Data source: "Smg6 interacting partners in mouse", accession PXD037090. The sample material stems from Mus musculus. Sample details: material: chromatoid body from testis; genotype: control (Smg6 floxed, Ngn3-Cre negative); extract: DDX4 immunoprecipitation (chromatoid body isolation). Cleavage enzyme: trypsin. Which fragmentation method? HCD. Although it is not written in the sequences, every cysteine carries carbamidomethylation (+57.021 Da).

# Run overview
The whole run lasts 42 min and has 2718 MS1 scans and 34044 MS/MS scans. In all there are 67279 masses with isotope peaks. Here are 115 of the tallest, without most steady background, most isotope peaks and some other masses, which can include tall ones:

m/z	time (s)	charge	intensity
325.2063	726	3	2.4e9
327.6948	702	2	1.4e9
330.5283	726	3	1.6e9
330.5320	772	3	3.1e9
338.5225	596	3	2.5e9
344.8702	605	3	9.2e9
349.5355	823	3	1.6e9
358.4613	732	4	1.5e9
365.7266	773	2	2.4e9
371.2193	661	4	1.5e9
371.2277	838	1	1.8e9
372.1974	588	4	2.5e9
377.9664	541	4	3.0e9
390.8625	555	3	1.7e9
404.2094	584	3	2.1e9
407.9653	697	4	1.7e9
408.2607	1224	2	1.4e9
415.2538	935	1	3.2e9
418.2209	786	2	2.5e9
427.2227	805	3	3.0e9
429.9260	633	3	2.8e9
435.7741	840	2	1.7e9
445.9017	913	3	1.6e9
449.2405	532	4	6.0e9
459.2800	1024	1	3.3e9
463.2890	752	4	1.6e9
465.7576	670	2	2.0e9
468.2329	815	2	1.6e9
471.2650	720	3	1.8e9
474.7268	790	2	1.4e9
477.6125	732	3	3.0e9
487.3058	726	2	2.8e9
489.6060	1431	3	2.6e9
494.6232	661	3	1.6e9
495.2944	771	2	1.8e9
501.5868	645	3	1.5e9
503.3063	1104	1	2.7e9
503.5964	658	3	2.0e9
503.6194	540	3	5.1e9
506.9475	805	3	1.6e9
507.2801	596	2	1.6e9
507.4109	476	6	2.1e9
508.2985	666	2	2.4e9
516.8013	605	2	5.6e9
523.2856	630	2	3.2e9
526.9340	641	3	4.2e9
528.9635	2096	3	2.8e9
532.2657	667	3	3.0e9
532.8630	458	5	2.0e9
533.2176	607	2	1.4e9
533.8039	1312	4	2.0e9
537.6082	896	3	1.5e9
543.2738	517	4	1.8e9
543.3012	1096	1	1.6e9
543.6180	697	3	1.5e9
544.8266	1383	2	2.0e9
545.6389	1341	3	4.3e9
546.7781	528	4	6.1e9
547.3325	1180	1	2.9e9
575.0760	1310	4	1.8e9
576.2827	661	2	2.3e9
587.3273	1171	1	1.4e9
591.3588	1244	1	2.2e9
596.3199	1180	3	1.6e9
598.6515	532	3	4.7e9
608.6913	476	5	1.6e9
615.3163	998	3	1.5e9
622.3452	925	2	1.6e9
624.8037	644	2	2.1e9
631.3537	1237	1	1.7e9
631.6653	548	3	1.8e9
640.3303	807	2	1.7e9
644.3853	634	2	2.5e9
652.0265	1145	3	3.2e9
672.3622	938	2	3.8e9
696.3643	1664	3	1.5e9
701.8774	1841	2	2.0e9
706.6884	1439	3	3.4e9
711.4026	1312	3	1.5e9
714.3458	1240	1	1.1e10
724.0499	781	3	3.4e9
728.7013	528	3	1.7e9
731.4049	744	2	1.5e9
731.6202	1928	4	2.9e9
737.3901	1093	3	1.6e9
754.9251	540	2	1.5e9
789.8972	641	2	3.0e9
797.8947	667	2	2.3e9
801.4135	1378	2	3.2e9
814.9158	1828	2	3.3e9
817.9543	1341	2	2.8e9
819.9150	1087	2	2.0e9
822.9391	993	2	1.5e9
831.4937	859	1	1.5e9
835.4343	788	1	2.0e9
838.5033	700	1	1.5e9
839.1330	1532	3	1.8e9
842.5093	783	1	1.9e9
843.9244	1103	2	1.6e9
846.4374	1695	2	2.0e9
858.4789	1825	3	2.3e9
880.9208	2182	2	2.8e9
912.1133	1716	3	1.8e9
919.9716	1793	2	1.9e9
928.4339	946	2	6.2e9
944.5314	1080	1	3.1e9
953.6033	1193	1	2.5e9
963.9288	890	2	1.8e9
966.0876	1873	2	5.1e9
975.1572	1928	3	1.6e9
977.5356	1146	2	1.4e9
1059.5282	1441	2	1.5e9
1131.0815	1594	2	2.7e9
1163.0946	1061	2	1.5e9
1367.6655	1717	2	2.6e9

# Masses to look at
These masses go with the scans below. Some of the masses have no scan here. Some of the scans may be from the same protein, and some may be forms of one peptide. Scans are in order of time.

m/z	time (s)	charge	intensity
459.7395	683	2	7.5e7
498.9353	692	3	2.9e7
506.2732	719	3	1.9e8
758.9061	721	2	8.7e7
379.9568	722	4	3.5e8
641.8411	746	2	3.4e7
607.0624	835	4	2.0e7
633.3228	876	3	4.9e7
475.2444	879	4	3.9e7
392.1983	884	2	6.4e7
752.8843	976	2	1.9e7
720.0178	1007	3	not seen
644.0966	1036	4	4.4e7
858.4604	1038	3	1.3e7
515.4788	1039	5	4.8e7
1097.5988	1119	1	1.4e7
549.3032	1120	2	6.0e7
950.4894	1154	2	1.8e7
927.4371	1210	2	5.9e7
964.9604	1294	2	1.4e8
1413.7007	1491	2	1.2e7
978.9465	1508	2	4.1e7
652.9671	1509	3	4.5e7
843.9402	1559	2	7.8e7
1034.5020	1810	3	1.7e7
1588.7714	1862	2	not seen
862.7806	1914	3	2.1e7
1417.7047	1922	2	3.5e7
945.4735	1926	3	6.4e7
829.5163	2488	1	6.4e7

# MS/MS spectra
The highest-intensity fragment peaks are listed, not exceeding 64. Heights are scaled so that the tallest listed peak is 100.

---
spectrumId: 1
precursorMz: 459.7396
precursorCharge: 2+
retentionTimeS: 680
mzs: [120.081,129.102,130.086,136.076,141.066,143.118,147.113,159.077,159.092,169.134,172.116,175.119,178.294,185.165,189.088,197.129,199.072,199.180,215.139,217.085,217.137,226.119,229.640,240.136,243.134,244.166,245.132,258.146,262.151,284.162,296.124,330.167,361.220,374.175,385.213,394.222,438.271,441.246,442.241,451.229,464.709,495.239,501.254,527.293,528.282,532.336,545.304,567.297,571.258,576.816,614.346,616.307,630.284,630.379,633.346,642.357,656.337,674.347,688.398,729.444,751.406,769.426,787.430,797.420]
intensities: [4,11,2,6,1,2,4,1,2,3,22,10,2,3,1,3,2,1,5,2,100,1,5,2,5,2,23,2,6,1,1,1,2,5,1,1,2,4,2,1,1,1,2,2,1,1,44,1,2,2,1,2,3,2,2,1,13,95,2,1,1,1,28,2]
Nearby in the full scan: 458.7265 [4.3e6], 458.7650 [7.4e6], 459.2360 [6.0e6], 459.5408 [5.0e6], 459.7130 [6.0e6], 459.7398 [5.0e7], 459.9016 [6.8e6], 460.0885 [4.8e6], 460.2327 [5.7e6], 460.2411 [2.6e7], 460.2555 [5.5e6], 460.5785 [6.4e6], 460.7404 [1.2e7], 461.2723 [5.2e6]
Likeliest peptide: MLESPVSR
Match confidence: 99%
Marked peaks:
a2	217.137
y6	674.347
y5	545.304
y7	787.430
b2	245.132
y6-18	656.337
y1	175.119
y2	262.151
int LE	243.134
b3	374.175
y4(2+)	229.640
int LE-28	215.139
y4-17	441.246
int PV-28	169.134
int PV	197.129
y5-18	527.293
y3	361.220
y7-18	769.426
y5-17	528.282
int LES	330.167
int SPV	284.162
y7-18(2+)	385.213
p-17(2+)	451.229
y7(2+)	394.222

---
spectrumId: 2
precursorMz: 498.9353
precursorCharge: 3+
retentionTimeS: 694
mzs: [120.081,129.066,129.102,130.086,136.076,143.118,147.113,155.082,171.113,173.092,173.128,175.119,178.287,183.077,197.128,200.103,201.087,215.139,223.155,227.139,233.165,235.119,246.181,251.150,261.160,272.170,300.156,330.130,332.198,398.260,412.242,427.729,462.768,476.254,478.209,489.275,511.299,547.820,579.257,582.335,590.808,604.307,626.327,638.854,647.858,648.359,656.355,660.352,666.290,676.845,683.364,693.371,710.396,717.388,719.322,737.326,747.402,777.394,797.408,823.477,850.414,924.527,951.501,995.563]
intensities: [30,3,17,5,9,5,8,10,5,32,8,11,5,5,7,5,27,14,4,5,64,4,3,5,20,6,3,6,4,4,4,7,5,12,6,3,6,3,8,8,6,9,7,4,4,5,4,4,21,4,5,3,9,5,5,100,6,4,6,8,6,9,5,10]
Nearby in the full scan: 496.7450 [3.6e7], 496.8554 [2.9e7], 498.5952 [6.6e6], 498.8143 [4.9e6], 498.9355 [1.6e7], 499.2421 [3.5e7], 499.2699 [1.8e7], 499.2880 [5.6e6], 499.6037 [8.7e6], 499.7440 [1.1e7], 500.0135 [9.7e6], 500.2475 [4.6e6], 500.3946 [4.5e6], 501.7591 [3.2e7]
Likeliest peptide: AEEAVATLQAHQVK
Match confidence: 99%
Marked peaks:
a2	173.092
b2	201.087
y1-18	129.102
y9	995.563
y6	710.396
y8	924.527
y1	147.113
y7	823.477
y5	582.335
y4	511.299
b3	330.130
y12(2+) iso1	648.359
y1-17	130.086
b2-18	183.077
y8(2+)	462.768
y7(2+)	412.242
y12(2+)	647.858
y12-18(2+)	638.854
y10(2+)	547.820
int EAV	300.156
y9-18(2+)	489.275
y2	246.181
y6-17	693.371
Another precursor seems to contribute: FIASTGMDR, charge 2, m/z 499.24; its peaks: y1 175.119, b2 261.160, b3 332.198, y4 478.209, y5 579.257, y6 666.290, y7 737.326, y8 850.414

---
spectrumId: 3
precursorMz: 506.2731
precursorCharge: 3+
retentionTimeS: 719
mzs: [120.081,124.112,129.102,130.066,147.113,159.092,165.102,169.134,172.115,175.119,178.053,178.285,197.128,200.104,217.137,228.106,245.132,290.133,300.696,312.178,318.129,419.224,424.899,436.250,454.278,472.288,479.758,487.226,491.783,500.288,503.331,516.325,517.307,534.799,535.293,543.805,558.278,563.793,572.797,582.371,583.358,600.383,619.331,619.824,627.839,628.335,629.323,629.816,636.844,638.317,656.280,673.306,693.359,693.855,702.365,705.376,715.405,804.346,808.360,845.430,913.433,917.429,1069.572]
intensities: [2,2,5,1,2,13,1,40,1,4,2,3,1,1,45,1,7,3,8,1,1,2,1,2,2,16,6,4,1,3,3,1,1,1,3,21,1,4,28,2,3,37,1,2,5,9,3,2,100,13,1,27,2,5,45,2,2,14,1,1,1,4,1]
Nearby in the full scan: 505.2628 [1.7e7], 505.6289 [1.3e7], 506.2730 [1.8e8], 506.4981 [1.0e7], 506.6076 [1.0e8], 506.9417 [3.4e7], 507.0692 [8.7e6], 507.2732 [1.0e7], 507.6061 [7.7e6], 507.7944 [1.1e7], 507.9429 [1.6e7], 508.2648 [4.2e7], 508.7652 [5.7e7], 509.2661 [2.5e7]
Likeliest peptide: IMWSQRDPSLRK
Match confidence: 99%
Marked peaks:
y10(2+)	636.844
y11(2+)	702.365
a2	217.137
y5	600.383
y9(2+)	543.805
imm(W)	159.092
y10-17(2+)	628.335
y5(2+)	300.696
b2	245.132
y10-18(2+)	627.839
y1-18	129.102
y11-17(2+)	693.855
int SQRD	487.226
b7	917.429
int MW-28	290.133
y8(2+)	500.288
y5-17	583.358
y4	503.331
y9-17(2+)	535.293
y1	147.113
y11-18(2+)	693.359
int PSLR	454.278
y6	715.405
y5-18	582.371
y9-18(2+)	534.799
int MW	318.129
int WSQR	558.278
y9-17	1069.572
y10(3+)	424.899

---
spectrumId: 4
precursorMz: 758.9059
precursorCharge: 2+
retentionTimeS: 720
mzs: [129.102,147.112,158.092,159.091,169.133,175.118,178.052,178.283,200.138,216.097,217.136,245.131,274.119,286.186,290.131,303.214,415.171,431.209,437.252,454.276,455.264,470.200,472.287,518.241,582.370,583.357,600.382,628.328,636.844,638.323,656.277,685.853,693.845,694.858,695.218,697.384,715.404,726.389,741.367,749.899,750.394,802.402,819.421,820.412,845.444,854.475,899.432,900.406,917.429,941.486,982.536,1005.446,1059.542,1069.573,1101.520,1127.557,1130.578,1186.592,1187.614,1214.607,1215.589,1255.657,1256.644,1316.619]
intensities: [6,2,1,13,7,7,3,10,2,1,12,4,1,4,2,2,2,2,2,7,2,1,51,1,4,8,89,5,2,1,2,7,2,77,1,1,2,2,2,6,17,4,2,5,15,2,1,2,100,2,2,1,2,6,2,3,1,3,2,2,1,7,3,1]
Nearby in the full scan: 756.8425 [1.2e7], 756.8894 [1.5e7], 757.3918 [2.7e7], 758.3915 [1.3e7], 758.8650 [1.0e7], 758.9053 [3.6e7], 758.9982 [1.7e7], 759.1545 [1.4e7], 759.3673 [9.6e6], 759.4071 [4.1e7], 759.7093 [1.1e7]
Same neutral mass as scan 3, in a different charge state and at about the same time. Shared peaks include scan 3's b2, b7, y1, y5, y6 and y10(2+).
Likeliest peptide: IMWSQRDPSLRK
Match confidence: 99%
Marked peaks:
b7	917.429
y5	600.382
p-17(2+)	750.394
imm(W)	159.091
a2	217.136
y5-17	583.357
b11(2+)	685.853
int PSLR	454.276
y10-17	1255.657
y9-17	1069.573
p-18(2+)	749.899
y1-18	129.102
y10-17(2+)	628.328
b6	802.402
b2	245.131
y2-17	286.186
y5-18	582.370
y2	303.214
b7-17	900.406
b3	431.209
b10	1214.607
y10(2+)	636.844
y1	147.112
y7-17	854.475
y8-17	982.536
y6	715.404
y11-17(2+)	693.845
b9	1101.520
int WS	274.119
b7-18	899.432
b4	518.241
int SQ	216.097

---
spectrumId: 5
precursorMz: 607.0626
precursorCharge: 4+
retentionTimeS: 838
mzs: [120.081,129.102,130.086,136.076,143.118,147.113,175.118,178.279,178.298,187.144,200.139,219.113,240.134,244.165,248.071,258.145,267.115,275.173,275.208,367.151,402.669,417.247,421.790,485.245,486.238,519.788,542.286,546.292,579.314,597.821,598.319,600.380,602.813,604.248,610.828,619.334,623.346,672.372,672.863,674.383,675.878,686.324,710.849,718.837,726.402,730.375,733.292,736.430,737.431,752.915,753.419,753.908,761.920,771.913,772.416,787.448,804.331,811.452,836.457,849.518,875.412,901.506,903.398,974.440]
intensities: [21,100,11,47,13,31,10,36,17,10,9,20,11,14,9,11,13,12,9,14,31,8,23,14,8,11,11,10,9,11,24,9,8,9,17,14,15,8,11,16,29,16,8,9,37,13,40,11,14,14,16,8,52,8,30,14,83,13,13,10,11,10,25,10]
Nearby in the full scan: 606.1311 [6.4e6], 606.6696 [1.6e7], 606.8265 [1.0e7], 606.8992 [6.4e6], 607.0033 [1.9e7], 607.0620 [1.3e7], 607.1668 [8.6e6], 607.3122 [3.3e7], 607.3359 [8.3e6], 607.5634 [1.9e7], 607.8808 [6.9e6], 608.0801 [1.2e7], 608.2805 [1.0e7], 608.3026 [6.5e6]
Likeliest peptide: CSRAEEAVATLQAHQVKEAAQK
Match confidence: 99%
Marked peaks:
y1-18	129.102
b7	804.331
y14(2+)	761.920
b6	733.292
y13(2+)	726.402
b7(2+)	402.669
y1	147.113
y12(2+)	675.878
b8	903.398
y11-17(2+)	610.828
y6	674.383
y14-18(2+) iso1	753.419
y11(2+)	619.334
y14-18(2+)	752.915
b6(2+)	367.151
y15(2+)	811.452
y2	275.173
y9(2+)	519.788
y2-17	258.145
y1-17	130.086
y8	901.506
y5	546.292
b9	974.440
b5	604.248
b2	248.071
y4	417.247

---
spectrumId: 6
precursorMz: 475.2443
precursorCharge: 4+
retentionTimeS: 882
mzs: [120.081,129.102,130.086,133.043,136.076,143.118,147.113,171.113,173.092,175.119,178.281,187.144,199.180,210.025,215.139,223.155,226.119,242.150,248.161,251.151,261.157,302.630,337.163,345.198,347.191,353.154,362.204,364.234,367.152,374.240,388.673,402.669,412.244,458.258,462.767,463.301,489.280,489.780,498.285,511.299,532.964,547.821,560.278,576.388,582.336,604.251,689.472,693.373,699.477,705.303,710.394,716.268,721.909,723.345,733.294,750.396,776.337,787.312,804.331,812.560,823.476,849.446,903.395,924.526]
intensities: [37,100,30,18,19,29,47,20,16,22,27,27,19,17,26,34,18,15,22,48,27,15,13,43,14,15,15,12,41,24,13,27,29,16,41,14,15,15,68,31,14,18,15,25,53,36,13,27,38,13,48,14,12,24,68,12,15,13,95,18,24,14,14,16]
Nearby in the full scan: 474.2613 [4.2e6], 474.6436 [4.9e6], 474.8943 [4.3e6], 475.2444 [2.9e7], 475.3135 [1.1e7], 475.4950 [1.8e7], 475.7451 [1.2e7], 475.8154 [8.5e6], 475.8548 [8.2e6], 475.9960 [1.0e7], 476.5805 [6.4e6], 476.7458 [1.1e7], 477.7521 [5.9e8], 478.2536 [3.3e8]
Compared with scan 2, the neutral mass is about 403.16 Da heavier. Recurring here: scan 2's y4, y5, y6, y7, y7(2+), y8, y8(2+) and y10(2+). Moved by the same mass: scan 2's b2 to 604.251 (b5 here), b3 to 733.294 (b6 here).
Likeliest peptide: CSRAEEAVATLQAHQVK
Match confidence: 99%
Marked peaks:
y1-18	129.102
b7	804.331
y9(2+)	498.285
b6	733.294
y5	582.336
y6	710.394
y1	147.113
b6(2+)	367.152
y8(2+)	462.767
b5	604.251
y4	511.299
y1-17	130.086
y7(2+)	412.244
int AV-28	143.118
b7(2+)	402.669
y6-17	693.373
int TL-28	187.144
int TL	215.139
y7	823.476
y3	374.240
int AV	171.113
a1	133.043
y10(2+)	547.821
y8	924.526
int AT	173.092
y9-18(2+) iso1	489.780
y9-18(2+)	489.280
b5(2+)	302.630
a7	776.337
int LQ	242.150
y6-17(2+)	347.191
b8	903.395
b6-17	716.268
b7-17	787.312
a6	705.303
int QAH	337.163
Another precursor seems to contribute: HLIVLINK, charge 2, m/z 475.31; its peaks: b2 251.151, y2 261.157, b3 364.234, b4 463.301, b5 576.388, b6 689.472, y6 699.477, y7 812.560

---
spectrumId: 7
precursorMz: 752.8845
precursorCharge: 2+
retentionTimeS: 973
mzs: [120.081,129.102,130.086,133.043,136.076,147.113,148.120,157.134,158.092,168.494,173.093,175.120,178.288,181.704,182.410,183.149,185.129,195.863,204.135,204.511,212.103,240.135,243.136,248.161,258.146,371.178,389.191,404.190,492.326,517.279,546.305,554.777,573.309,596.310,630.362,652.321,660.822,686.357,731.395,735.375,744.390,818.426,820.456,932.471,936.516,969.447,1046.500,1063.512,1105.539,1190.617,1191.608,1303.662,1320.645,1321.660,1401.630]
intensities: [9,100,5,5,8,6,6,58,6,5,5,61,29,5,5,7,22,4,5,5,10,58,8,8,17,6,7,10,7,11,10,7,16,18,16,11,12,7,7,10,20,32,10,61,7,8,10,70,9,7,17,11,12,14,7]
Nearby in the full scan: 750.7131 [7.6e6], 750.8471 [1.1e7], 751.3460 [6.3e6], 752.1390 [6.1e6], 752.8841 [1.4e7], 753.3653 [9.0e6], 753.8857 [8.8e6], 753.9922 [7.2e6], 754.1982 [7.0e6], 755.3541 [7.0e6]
Likeliest peptide: AIEKMNGMLLNDR
Match confidence: 99%
Marked peaks:
y9	1063.512
y8	932.471
y1	175.120
a2	157.134
int EK-18	240.135
y7	818.426
b2	185.129
b7	744.390
y10(2+)	596.310
int EK	258.146
y10	1191.608
y5	630.362
b5	573.309
y11 iso1	1321.660
y11	1320.645
y11(2+)	660.822
y4	517.279
y11-17(2+)	652.321
y3	404.190
y9-17	1046.500
int IE	243.136
int EKM	389.191
y1-17	158.092
int EKM-18	371.178

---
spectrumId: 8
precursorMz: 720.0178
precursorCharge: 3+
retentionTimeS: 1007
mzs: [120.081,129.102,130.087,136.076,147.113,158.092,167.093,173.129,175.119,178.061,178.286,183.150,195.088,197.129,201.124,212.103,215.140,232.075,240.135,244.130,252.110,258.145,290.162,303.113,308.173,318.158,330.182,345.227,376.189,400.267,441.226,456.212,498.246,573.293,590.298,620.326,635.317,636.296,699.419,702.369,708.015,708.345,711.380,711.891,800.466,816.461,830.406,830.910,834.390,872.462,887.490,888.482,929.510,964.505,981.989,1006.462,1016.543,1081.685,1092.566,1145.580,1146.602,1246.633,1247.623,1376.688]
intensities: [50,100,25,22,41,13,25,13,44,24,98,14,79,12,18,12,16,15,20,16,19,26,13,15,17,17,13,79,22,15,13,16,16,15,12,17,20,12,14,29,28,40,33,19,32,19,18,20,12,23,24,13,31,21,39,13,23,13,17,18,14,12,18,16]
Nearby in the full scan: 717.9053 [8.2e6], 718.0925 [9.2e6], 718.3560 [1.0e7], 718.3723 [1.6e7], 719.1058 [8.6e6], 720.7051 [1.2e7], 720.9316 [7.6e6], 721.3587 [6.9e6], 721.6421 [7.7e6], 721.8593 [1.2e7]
Likeliest peptide: GHGFVHFETEEAAERAIEK with an M+1 precursor
Match confidence: 99%
Marked peaks:
y1-18	129.102
b2	195.088
imm(F)	120.081
y1	147.113
y17(2+)	981.989
y2-18	258.145
y1-17	130.087
a2	167.093
y8	887.490
y9	1016.543
y14(2+) iso1	830.910
b6	635.317
b3	252.110
y7	816.461
y14(2+)	830.406
y10	1145.580
b6(2+)	318.158
b8(2+)	456.212
b5	498.246
y10(2+)	573.293
int HGFV	441.226
y11	1246.633

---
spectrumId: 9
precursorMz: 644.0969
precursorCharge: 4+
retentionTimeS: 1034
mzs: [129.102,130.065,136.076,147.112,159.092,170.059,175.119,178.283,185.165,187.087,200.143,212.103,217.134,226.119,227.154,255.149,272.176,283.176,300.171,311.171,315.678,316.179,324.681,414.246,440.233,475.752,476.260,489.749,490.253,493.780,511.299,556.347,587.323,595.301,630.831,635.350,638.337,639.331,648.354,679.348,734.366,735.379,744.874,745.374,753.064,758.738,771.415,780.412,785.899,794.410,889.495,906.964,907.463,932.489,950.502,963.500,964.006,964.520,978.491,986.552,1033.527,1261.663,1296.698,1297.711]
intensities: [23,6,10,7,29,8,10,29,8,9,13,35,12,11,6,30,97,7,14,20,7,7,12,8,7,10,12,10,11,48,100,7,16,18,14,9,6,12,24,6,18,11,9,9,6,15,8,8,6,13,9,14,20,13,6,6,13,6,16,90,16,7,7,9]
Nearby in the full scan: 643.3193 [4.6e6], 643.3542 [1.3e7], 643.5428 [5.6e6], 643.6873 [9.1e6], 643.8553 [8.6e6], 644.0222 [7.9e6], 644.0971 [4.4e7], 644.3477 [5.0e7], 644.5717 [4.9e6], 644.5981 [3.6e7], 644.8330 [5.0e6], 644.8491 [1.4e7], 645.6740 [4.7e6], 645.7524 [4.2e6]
Likeliest peptide: WIAQGSRPHPFPNVPGAIHPAAPR
Match confidence: 99%
Marked peaks:
y5	511.299
y2	272.176
y10	986.552
y10(2+)	493.780
int PN	212.103
y2-17	255.149
imm(W)	159.092
y6	648.354
int PNV	311.171
b17(2+) iso1	907.463
b9	1033.527
y22(3+)	758.738
b2	300.171
b17(2+)	906.964
b18(2+) iso1	964.006
b14(2+)	794.410
b11(2+)	639.331
int PGAIH	476.260
y6(2+)	324.681
int PGA	226.119
y1	175.119
b13(2+) iso1	745.374
y9	889.495
y13 iso1	1297.711
b13(2+)	744.874
y4	414.246
y13	1296.698
b8-17(2+)	440.233
b14-17(2+)	785.899
b18(2+)	963.500
b12-17(2+)	679.348

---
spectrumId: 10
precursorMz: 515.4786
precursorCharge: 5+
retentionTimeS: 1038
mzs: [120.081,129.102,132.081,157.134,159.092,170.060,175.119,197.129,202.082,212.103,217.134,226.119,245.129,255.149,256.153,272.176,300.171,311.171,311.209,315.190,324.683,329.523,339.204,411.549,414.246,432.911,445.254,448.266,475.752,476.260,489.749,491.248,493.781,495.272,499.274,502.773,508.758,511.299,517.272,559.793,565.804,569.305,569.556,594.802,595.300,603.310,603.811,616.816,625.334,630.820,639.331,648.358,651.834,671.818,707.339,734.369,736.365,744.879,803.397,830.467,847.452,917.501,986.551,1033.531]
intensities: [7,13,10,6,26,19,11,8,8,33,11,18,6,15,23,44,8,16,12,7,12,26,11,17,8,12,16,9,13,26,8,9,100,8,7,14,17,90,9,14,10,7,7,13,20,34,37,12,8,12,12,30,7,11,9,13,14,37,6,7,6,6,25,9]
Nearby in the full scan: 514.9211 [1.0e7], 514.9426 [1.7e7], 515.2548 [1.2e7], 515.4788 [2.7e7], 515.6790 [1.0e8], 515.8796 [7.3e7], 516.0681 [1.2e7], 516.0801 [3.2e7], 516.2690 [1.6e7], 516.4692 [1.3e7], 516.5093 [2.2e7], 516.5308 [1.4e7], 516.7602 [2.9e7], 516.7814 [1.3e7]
The same neutral mass as scan 9, in a different charge state and at about the same time. Recurring here: that scan's b13(2+), y1, y4, y5, y6, y6(2+), y10 and y10(2+).
Likeliest peptide: WIAQGSRPHPFPNVPGAIHPAAPR
Match confidence: 99%
Marked peaks:
y10(2+)	493.781
y5	511.299
b13(2+)	744.879
int PN	212.103
y6	648.358
imm(W)	159.092
int PGAIH	476.260
y10(3+)	329.523
y10	986.551
y5(2+)	256.153
int PGA	226.119
b9-17(2+)	508.758
y9(2+)	445.254
int PNV	311.171
y2-17	255.149
b13-17(2+)	736.365
b11(2+)	639.331
y6(2+)	324.683
b11-17(2+)	630.820
y13(3+)	432.911
y1	175.119
int PF-28	217.134
int PGAI	339.204
b9(2+)	517.272
b9	1033.531
y4	414.246
int VP	197.129
b2	300.171
imm(F)	120.081
int PF	245.129

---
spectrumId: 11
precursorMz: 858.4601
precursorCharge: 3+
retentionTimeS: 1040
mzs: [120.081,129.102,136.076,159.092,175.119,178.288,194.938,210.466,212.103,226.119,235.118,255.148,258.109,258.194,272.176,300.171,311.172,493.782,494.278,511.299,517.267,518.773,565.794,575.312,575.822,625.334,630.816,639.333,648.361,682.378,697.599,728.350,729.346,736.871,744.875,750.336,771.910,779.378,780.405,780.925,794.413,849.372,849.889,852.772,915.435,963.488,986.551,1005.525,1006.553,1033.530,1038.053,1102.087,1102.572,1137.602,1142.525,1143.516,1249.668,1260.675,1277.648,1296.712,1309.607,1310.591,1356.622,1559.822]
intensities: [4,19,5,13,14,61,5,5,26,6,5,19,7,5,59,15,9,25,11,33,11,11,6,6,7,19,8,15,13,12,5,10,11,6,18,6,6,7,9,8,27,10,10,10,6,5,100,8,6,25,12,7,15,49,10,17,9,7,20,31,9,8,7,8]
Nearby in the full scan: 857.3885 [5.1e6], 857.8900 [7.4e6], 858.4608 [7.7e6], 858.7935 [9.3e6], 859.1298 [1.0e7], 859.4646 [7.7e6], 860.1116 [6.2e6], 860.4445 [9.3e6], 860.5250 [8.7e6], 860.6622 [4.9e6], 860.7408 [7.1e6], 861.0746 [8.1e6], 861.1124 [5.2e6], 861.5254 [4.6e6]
The same neutral mass as scan 9, at another charge and at about the same time. Recurring here: that scan's b14(2+), y1, y2, y5, y6, y10, y10(2+) and y13.
Likeliest peptide: WIAQGSRPHPFPNVPGAIHPAAPR
Match confidence: 99%
Marked peaks:
y10	986.551
y2	272.176
y22(2+)	1137.602
y5	511.299
y13	1296.712
b14(2+)	794.413
int PN	212.103
b9	1033.530
y10(2+)	493.782
b11	1277.648
y2-17	255.148
b13(2+)	744.875
b2	300.171
b11(2+)	639.333
y1	175.119
y6	648.361
imm(W)	159.092
y20(2+)	1038.053
b9(2+)	517.267
y5-17	494.278
p-17(3+)	852.772
int PNV	311.172
b11-17(2+)	630.816
y21(2+)	1102.087
int PGA	226.119
b10(2+)	565.794
int PH	235.118
imm(F)	120.081

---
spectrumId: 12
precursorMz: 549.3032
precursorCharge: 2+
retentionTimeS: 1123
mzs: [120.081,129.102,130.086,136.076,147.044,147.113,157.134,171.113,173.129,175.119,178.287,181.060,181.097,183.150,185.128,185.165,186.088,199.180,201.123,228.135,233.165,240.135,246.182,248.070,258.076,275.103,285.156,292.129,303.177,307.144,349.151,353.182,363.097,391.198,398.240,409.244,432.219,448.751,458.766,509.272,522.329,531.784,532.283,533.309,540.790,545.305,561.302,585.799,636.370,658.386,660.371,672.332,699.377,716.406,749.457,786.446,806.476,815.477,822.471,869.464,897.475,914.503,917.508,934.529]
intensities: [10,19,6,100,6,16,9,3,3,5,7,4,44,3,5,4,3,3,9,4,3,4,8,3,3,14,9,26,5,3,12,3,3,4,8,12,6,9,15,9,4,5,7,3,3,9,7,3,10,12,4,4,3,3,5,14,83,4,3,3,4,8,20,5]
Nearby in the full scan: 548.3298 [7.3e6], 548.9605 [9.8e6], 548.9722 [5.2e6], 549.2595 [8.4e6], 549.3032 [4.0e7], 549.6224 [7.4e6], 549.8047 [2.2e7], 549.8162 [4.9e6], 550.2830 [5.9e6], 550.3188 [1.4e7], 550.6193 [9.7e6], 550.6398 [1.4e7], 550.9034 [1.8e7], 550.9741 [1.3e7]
Likeliest peptide: YQGINLYVK
Match confidence: 99%
Marked peaks:
imm(Y)	136.076
y7	806.476
b2	292.129
y8-17	917.508
y1-18	129.102
y1	147.113
b2-17	275.103
y3	409.244
b3	349.151
y5	636.370
int GIN	285.156
int GINL	398.240
y2	246.182
y1-17	130.086
y8	934.529
y6	749.457
int IN	228.135
y4	522.329
int NLY	391.198
b6-17	672.332
p-17(2+)	540.790
int QG	186.088
int GI	171.113

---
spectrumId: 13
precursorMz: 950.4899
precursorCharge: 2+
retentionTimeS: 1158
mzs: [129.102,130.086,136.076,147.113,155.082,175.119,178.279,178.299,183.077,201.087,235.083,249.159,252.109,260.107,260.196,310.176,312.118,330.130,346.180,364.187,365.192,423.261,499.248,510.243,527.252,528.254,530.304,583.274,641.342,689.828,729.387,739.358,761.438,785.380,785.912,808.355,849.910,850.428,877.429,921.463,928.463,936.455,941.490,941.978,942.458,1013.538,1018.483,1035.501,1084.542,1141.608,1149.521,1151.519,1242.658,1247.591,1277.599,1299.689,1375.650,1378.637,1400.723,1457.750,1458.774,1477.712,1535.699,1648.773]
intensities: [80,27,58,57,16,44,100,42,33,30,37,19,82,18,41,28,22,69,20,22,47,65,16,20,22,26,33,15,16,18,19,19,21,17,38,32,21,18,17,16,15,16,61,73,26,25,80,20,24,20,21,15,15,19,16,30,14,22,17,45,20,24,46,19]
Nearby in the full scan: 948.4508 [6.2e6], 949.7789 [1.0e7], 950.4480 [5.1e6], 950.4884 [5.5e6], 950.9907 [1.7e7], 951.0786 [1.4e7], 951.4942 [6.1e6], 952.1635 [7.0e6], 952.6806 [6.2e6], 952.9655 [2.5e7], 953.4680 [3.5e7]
Likeliest peptide: EAELGTGTKEFTNVYIK
Match confidence: 99%
Marked peaks:
y1-18	129.102
p-17(2+)	941.978
b3	330.130
y3	423.261
p-18(2+)	941.490
imm(Y)	136.076
y1	147.113
y13	1457.750
y2	260.196
y14(2+)	785.912
b2-18	183.077
y11	1299.689
b2	201.087
y1-17	130.086
y8	1013.538
b14	1477.712
b13	1378.637
b3-18	312.118
y9	1141.608
y13(2+)	729.387
b14(2+)	739.358
b12-17	1247.591
b13(2+)	689.828
b16(2+)	877.429
y12	1400.723
y11-18(2+)	641.342
y10	1242.658
b6-18	583.274

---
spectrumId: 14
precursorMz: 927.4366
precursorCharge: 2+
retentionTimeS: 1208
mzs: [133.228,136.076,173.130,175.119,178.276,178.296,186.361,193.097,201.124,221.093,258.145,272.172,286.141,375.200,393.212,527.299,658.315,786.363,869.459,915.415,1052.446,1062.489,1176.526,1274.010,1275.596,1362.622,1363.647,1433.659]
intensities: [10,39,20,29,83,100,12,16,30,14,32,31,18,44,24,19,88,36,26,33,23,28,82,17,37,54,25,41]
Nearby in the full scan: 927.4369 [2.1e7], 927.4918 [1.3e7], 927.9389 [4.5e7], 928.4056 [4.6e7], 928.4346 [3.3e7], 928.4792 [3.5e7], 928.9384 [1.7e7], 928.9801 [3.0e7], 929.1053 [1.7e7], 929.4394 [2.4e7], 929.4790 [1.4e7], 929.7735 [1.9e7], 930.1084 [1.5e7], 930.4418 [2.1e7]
Likeliest peptide: SLGYASVNFEQPADAER
Match confidence: 99%
Marked peaks:
y6	658.315
y10	1176.526
y12	1362.622
y3	375.200
y13	1433.659
imm(Y)	136.076
y11	1275.596
y7	786.363
y8	915.415
b3	258.145
b2	201.124
y1	175.119
y9	1062.489
a2	173.130
int GY-28	193.097
int GY	221.093

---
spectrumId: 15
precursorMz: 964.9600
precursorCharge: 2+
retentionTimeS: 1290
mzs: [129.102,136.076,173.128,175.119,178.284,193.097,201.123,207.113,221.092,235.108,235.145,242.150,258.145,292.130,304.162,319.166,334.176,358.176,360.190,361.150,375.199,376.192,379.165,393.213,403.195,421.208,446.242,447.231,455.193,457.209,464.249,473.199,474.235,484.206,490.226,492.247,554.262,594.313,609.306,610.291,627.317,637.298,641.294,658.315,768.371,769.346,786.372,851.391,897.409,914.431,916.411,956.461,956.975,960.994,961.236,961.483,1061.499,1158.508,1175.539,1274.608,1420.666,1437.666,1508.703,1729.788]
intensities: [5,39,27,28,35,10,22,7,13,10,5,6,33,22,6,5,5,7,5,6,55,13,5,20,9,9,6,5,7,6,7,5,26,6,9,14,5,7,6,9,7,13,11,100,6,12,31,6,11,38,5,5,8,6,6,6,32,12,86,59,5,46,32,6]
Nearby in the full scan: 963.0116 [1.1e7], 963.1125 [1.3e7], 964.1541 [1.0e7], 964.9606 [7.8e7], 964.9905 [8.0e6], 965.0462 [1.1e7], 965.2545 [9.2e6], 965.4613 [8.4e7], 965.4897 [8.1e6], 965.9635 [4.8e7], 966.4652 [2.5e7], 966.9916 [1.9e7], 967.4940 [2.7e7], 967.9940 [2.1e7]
Likeliest peptide: SLGYAYVNFQQPADAER
Match confidence: 99%
Marked peaks:
y6	658.315
y10	1175.539
y11	1274.608
y3	375.199
y12	1437.666
imm(Y)	136.076
y8	914.431
b3	258.145
y9	1061.499
y13	1508.703
y7	786.372
y1	175.119
a2	173.128
b5-18	474.235
int GYA	292.130
b2	201.123
a4	393.213
b5	492.247
b6-18	637.298
int GY	221.092
y10-17	1158.508
y7-17	769.346
y6-17	641.294
y8-17	897.409
int YA	235.108
int GY-28	193.097
b4-18	403.195
b4	421.208
y4	490.226
int YA-28	207.113
y3-17	358.176
a5	464.249
int GYAY	455.193
y2	304.162
y7-18	768.371
int PADAE	484.206
b8-17	851.391
int LGY	334.176
y4-17	473.199

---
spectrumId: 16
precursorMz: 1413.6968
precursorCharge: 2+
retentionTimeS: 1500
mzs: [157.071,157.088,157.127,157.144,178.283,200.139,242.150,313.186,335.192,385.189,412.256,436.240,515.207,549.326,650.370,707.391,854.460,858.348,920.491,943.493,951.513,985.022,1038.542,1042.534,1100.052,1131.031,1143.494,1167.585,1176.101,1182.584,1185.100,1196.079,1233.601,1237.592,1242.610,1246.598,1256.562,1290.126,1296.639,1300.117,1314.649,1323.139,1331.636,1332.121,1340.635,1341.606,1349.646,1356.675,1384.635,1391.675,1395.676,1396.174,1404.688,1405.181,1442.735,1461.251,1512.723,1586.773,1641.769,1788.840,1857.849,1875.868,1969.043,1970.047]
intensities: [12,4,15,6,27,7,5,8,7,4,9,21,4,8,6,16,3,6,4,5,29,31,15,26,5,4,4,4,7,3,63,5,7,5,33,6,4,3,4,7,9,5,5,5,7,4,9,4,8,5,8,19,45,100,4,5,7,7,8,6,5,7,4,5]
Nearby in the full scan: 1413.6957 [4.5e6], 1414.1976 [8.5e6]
Likeliest peptide: NLDDGIDDERLQKEFSPFGTITSTK
Match confidence: 99%
Marked peaks:
p-17(2+)	1405.181
y21(2+)	1185.100
p-18(2+)	1404.688
y22(2+)	1242.610
y17(2+)	985.022
y9	951.513
y18(2+)	1042.534
y4	436.240
y7	707.391
y10	1038.542
y12	1314.649
y5	549.326
b12	1384.635
b14	1641.769
y3	335.192
y23(2+)	1300.117
b13	1512.723
y21-18(2+)	1176.101
b24(2+)	1340.635
a2	200.139
b16	1875.868
y22-18(2+)	1233.601
b22(2+)	1246.598
y6	650.370
b8	858.348
b15	1788.840
b16-18	1857.849
y17 iso1	1970.047
y19(2+)	1100.052
b21(2+)	1196.079
b22-18(2+)	1237.592
b24-17(2+)	1332.121
int LQ	242.150
b24-18(2+)	1331.636
y13	1442.735
y16(2+)	920.491
y17	1969.043
y11-18	1167.585
y12-18	1296.639
b11	1256.562
b5	515.207
b10	1143.494
y24(2+)	1356.675
b20-17(2+)	1131.031
y8	854.460
b23(2+)	1290.126

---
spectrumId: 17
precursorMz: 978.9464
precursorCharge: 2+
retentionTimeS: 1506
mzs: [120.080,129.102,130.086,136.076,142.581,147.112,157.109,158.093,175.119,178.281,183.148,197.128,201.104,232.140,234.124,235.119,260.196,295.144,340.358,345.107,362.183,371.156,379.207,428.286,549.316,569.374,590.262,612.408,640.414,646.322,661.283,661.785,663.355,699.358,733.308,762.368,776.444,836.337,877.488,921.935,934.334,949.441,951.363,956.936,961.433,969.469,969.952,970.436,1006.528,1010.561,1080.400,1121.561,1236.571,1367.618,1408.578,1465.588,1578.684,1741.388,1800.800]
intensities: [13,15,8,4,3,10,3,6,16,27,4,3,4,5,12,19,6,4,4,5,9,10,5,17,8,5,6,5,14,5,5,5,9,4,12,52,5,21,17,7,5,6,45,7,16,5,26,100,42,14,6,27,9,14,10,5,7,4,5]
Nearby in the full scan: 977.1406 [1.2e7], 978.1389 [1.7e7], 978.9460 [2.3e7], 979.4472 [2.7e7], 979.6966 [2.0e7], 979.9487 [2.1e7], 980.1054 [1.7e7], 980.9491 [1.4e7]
Likeliest peptide: NFGDRMDDETLNGLFGR
Match confidence: 99%
Marked peaks:
p-17(2+)	970.436
y13(2+)	762.368
b8	951.363
y9	1006.528
y10	1121.561
p-18(2+)	969.952
b7	836.337
y8	877.488
y1	175.119
y12	1367.618
imm(F)	120.080
a2	234.124
b13(2+)	733.308
b12	1408.578
y6	663.355
y11	1236.571
y3-17	362.183
y5	549.316
b14	1578.684
y16(2+)	921.935
b5	590.262
b9	1080.400
y1-17	158.093
y2	232.140
y7	776.444
b8-17	934.334
y6-17	646.322
y3	379.207
b13	1465.588
y1-18	157.109

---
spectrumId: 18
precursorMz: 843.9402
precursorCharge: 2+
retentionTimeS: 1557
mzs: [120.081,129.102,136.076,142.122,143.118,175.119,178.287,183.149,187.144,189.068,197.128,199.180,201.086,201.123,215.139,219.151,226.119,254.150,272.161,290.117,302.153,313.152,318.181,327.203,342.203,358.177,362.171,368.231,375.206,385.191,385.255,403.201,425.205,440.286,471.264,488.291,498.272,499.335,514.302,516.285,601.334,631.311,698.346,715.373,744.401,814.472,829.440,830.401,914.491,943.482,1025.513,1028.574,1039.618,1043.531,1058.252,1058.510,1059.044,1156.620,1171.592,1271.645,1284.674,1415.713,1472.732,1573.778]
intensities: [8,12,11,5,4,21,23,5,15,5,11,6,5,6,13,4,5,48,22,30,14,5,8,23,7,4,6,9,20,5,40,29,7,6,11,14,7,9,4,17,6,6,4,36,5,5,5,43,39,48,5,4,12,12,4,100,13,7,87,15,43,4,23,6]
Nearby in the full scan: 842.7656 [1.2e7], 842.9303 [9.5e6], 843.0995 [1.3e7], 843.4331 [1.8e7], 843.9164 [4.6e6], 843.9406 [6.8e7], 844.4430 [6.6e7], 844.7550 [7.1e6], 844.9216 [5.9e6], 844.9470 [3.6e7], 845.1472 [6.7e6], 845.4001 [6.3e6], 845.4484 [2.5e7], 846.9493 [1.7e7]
Likeliest peptide: ITGMLLDIDNSEPLR
Match confidence: 99%
Marked peaks:
y9	1058.510
y10	1171.592
b3-18	254.150
y8	943.482
y11	1284.674
y7	830.401
y3	385.255
y6	715.373
int TGM	290.117
b4	403.201
y13	1472.732
b3	272.161
y1	175.119
a4	375.206
b5	516.285
a2	187.144
int GML	302.153
a5	488.291
b2	215.139
b2-18	197.128
y3-17	368.231
int LLD	342.203
b5-18	498.272
y5	601.334
y14	1573.778
b7	744.401
b4-18	385.191
int GM	189.068
y4	514.302
y12	1415.713
y6-17	698.346

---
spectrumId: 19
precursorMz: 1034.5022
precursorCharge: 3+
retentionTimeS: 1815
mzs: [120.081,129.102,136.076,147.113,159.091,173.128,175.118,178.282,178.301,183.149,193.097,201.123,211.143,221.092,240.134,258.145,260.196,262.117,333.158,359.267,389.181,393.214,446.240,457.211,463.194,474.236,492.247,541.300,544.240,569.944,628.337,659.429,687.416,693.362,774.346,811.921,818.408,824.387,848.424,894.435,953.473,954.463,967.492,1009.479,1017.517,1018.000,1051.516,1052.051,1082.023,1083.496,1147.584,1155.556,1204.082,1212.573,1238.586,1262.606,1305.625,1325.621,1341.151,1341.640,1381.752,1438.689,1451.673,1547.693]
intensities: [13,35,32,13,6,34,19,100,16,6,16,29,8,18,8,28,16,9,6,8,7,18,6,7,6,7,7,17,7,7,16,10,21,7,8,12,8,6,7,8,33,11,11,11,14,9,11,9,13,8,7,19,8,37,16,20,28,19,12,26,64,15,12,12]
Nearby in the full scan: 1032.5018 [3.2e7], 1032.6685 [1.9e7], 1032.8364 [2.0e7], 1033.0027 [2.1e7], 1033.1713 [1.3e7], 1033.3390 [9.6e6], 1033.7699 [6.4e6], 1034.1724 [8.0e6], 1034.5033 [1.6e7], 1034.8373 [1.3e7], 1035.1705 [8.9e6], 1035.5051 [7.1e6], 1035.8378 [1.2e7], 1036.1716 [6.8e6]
Likeliest peptide: SLGYASVNFEQPADAERALDTMNFDVIK
Match confidence: 99%
Marked peaks:
y21(2+)	1212.573
y1-18	129.102
a2	173.128
y17(2+)	953.473
imm(Y)	136.076
b2	201.123
b3	258.145
y23(2+)	1305.625
y20(2+)	1155.556
y2	260.196
y18(2+)	1017.517
imm(F)	120.081
y1	147.113
y19(2+)	1082.023
y14(2+)	811.921
y24(2+)	1341.151
y8	967.492
y3	359.267
y21-17(2+)	1204.082
b3-18	240.134
b5	492.247
y7-18	848.424
b5-18	474.236

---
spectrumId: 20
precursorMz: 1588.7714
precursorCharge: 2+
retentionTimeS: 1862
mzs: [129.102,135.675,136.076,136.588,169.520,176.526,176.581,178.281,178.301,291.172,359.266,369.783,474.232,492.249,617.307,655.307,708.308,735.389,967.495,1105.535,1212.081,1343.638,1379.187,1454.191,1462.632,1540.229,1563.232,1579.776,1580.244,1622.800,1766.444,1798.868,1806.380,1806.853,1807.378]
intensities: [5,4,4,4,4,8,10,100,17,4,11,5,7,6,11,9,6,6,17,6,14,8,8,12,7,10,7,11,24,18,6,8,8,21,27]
Likeliest peptide: SLGYAYVNFQQPADAERALDTMNFDVIK
Match confidence: 90%
Marked peaks:
p-17(2+)	1580.244
y14	1622.800
y8	967.495
y21(2+)	1212.081
p-18(2+)	1579.776
y3	359.266
b6	655.307
b24-17(2+)	1343.638
b5-18	474.232
b20(2+)	1105.535
y6	735.389
b5	492.249
y1-18	129.102
imm(Y)	136.076

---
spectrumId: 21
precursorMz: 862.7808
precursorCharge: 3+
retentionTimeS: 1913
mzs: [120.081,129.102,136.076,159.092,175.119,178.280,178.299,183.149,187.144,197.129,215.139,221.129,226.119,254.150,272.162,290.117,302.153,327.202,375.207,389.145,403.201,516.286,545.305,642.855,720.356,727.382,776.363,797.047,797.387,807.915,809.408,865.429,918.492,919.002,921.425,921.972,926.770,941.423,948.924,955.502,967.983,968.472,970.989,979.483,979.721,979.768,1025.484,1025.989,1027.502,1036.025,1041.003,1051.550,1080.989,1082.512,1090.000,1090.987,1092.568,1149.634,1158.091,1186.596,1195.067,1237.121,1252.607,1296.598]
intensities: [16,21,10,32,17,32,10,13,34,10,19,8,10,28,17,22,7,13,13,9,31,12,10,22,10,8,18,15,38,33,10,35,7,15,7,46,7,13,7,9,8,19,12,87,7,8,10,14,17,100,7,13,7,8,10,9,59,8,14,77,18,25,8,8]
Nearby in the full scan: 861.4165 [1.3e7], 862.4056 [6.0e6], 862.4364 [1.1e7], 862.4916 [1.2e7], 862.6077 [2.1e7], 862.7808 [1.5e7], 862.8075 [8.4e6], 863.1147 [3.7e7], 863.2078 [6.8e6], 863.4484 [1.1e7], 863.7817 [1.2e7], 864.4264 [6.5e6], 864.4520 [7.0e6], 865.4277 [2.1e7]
Against scan 18, the neutral mass is about 899.45 Da heavier. Shared peaks include scan 18's b2, b3, b4, b5 and y1.
Likeliest peptide: ITGMLLDIDNSEPLRMLESPVSR
Match confidence: 99%
Marked peaks:
y18(2+)	1036.025
y17(2+)	979.483
y21(2+)	1186.596
y19(2+)	1092.568
y16(2+)	921.972
y15(2+)	865.429
a2	187.144
y14(2+)	807.915
b4	403.201
b3-18	254.150
y22(2+)	1237.121
int TGM	290.117
y11(2+)	642.855
b2	215.139
y18-17(2+)	1027.502
b3	272.162
y1	175.119
y20(2+)	1158.091
a4	375.207
b5	516.286
b2-18	197.129
y5	545.305
y4-17(2+)	221.129
int GML	302.153

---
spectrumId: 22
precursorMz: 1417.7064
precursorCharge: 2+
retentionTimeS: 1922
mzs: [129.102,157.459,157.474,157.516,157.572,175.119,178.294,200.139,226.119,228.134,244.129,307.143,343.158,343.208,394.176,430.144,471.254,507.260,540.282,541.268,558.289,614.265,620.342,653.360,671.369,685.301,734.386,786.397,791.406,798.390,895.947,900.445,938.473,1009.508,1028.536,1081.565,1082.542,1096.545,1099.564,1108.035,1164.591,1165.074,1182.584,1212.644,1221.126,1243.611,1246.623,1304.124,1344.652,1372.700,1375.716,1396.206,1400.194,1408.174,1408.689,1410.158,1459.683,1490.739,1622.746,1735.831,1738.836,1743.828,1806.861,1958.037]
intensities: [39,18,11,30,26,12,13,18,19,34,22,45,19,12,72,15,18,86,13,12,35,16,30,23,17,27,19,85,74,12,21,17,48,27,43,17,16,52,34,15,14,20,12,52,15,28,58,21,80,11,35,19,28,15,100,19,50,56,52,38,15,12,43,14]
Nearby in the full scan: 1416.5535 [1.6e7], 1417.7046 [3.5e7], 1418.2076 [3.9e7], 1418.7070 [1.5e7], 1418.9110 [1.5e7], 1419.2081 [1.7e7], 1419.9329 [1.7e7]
Likeliest peptide: NLDKSIDNKALYDTFSAFGNILSCK
Match confidence: 99%
Marked peaks:
p-18(2+)	1408.689
y4	507.260
b7	786.397
y12	1344.652
y7	791.406
y3	394.176
y22(2+)	1246.623
b13	1490.739
y14	1622.746
y10	1096.545
b11	1212.644
y13	1459.683
y8	938.473
y2	307.143
b9	1028.536
y16	1806.861
y1-18	129.102
y15	1735.831
b12	1375.716
b5	558.289
b2	228.134
b10	1099.564
y5	620.342
y11	1243.611
y9	1009.508
b6-18	653.360
int DK	244.129
y23(2+)	1304.124
b3	343.158
y6	734.386
a2	200.139
b4	471.254
b10-18	1081.565
b6	671.369
b8	900.445
b15	1738.836
b22(2+)	1221.126
b20(2+)	1108.035
b21(2+)	1164.591
b5-18	540.282
b5-17	541.268
y21(2+)	1182.584

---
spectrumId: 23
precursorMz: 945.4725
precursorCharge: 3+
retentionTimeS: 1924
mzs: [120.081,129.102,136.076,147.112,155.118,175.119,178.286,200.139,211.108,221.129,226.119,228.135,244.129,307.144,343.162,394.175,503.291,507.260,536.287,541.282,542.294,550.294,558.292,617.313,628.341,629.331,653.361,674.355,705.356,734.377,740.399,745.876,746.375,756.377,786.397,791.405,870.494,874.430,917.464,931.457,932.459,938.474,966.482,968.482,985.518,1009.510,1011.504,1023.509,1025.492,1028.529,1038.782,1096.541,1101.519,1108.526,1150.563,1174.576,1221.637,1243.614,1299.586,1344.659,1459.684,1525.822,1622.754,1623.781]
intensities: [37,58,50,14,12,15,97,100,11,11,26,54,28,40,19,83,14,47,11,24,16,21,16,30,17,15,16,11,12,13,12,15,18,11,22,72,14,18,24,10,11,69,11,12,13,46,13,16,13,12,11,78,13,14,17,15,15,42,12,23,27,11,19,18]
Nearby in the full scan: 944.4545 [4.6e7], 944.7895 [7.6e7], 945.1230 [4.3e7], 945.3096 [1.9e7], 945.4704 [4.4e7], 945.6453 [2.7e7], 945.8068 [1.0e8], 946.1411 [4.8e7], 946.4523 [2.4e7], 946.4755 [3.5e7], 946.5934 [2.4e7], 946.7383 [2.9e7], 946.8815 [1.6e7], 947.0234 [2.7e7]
Same neutral mass as scan 22, in a different charge state and at about the same time. Shared peaks include scan 22's y7, y8, y9, y10, y11, y12, y13 and y14.
Likeliest peptide: NLDKSIDNKALYDTFSAFGNILSCK
Match confidence: 99%
Marked peaks:
a2	200.139
y3	394.175
y10	1096.541
y7	791.405
y8	938.474
y1-18	129.102
b2	228.135
imm(Y)	136.076
y4	507.260
y9	1009.510
y11	1243.614
y2	307.144
imm(F)	120.081
int DK	244.129
y13	1459.684
b10-18(2+)	541.282
y12	1344.659
b7	786.397
b10(2+)	550.294
b3	343.162
y14	1622.754
b13(2+) iso1	746.375
b5	558.292
b6-18	653.361
b13(2+)	745.876
y1	147.112
b9-17	1011.504
y6	734.377
b9	1028.529
b2-17	211.108

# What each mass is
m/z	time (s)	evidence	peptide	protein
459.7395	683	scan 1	MLESPVSR	a variant or close relative of Pabpc1
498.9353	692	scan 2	AEEAVATLQAHQVK	a variant or close relative of Pabpc1
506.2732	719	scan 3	IMWSQRDPSLRK	Pabpc1
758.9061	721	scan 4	IMWSQRDPSLRK	Pabpc1
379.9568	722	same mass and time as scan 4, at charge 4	IMWSQRDPSLRK	Pabpc1
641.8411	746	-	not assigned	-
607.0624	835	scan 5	CSRAEEAVATLQAHQVKEAAQK	a variant or close relative of Pabpc1
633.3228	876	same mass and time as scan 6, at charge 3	CSRAEEAVATLQAHQVK	a variant or close relative of Pabpc1
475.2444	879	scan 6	CSRAEEAVATLQAHQVK	a variant or close relative of Pabpc1
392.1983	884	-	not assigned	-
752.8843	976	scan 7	AIEKMNGMLLNDR	Pabpc1
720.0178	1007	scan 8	GHGFVHFETEEAAERAIEK with an M+1 precursor	a variant or close relative of Pabpc1
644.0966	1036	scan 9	WIAQGSRPHPFPNVPGAIHPAAPR	a variant or close relative of Pabpc1
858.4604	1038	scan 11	WIAQGSRPHPFPNVPGAIHPAAPR	a variant or close relative of Pabpc1
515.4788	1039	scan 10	WIAQGSRPHPFPNVPGAIHPAAPR	a variant or close relative of Pabpc1
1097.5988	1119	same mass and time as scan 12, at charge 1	YQGINLYVK	a variant or close relative of Pabpc1
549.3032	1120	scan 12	YQGINLYVK	a variant or close relative of Pabpc1
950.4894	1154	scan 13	EAELGTGTKEFTNVYIK	a variant or close relative of Pabpc1
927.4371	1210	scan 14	SLGYASVNFEQPADAER	a variant or close relative of Pabpc1
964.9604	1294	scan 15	SLGYAYVNFQQPADAER	Pabpc1
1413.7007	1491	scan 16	NLDDGIDDERLQKEFSPFGTITSTK	a variant or close relative of Pabpc1
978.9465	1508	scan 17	NFGDRMDDETLNGLFGR	a variant or close relative of Pabpc1
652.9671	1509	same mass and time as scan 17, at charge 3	NFGDRMDDETLNGLFGR	a variant or close relative of Pabpc1
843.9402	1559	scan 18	ITGMLLDIDNSEPLR	a variant or close relative of Pabpc1
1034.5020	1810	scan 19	SLGYASVNFEQPADAERALDTMNFDVIK	a variant or close relative of Pabpc1
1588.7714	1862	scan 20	SLGYAYVNFQQPADAERALDTMNFDVIK	Pabpc1
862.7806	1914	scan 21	ITGMLLDIDNSEPLRMLESPVSR	a variant or close relative of Pabpc1
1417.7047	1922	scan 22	NLDKSIDNKALYDTFSAFGNILSCK	Pabpc1
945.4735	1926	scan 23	NLDKSIDNKALYDTFSAFGNILSCK	Pabpc1
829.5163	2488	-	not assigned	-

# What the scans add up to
- Scans 1, 2, 3, 4, 5, 6, 7, 8, 9, 10, 11, 12, 13, 14, 15, 16, 17, 18, 19, 20, 21, 22 and 23: 19 peptides of Polyadenylate-binding protein 1 (Pabpc1, P29341) or of its close relatives.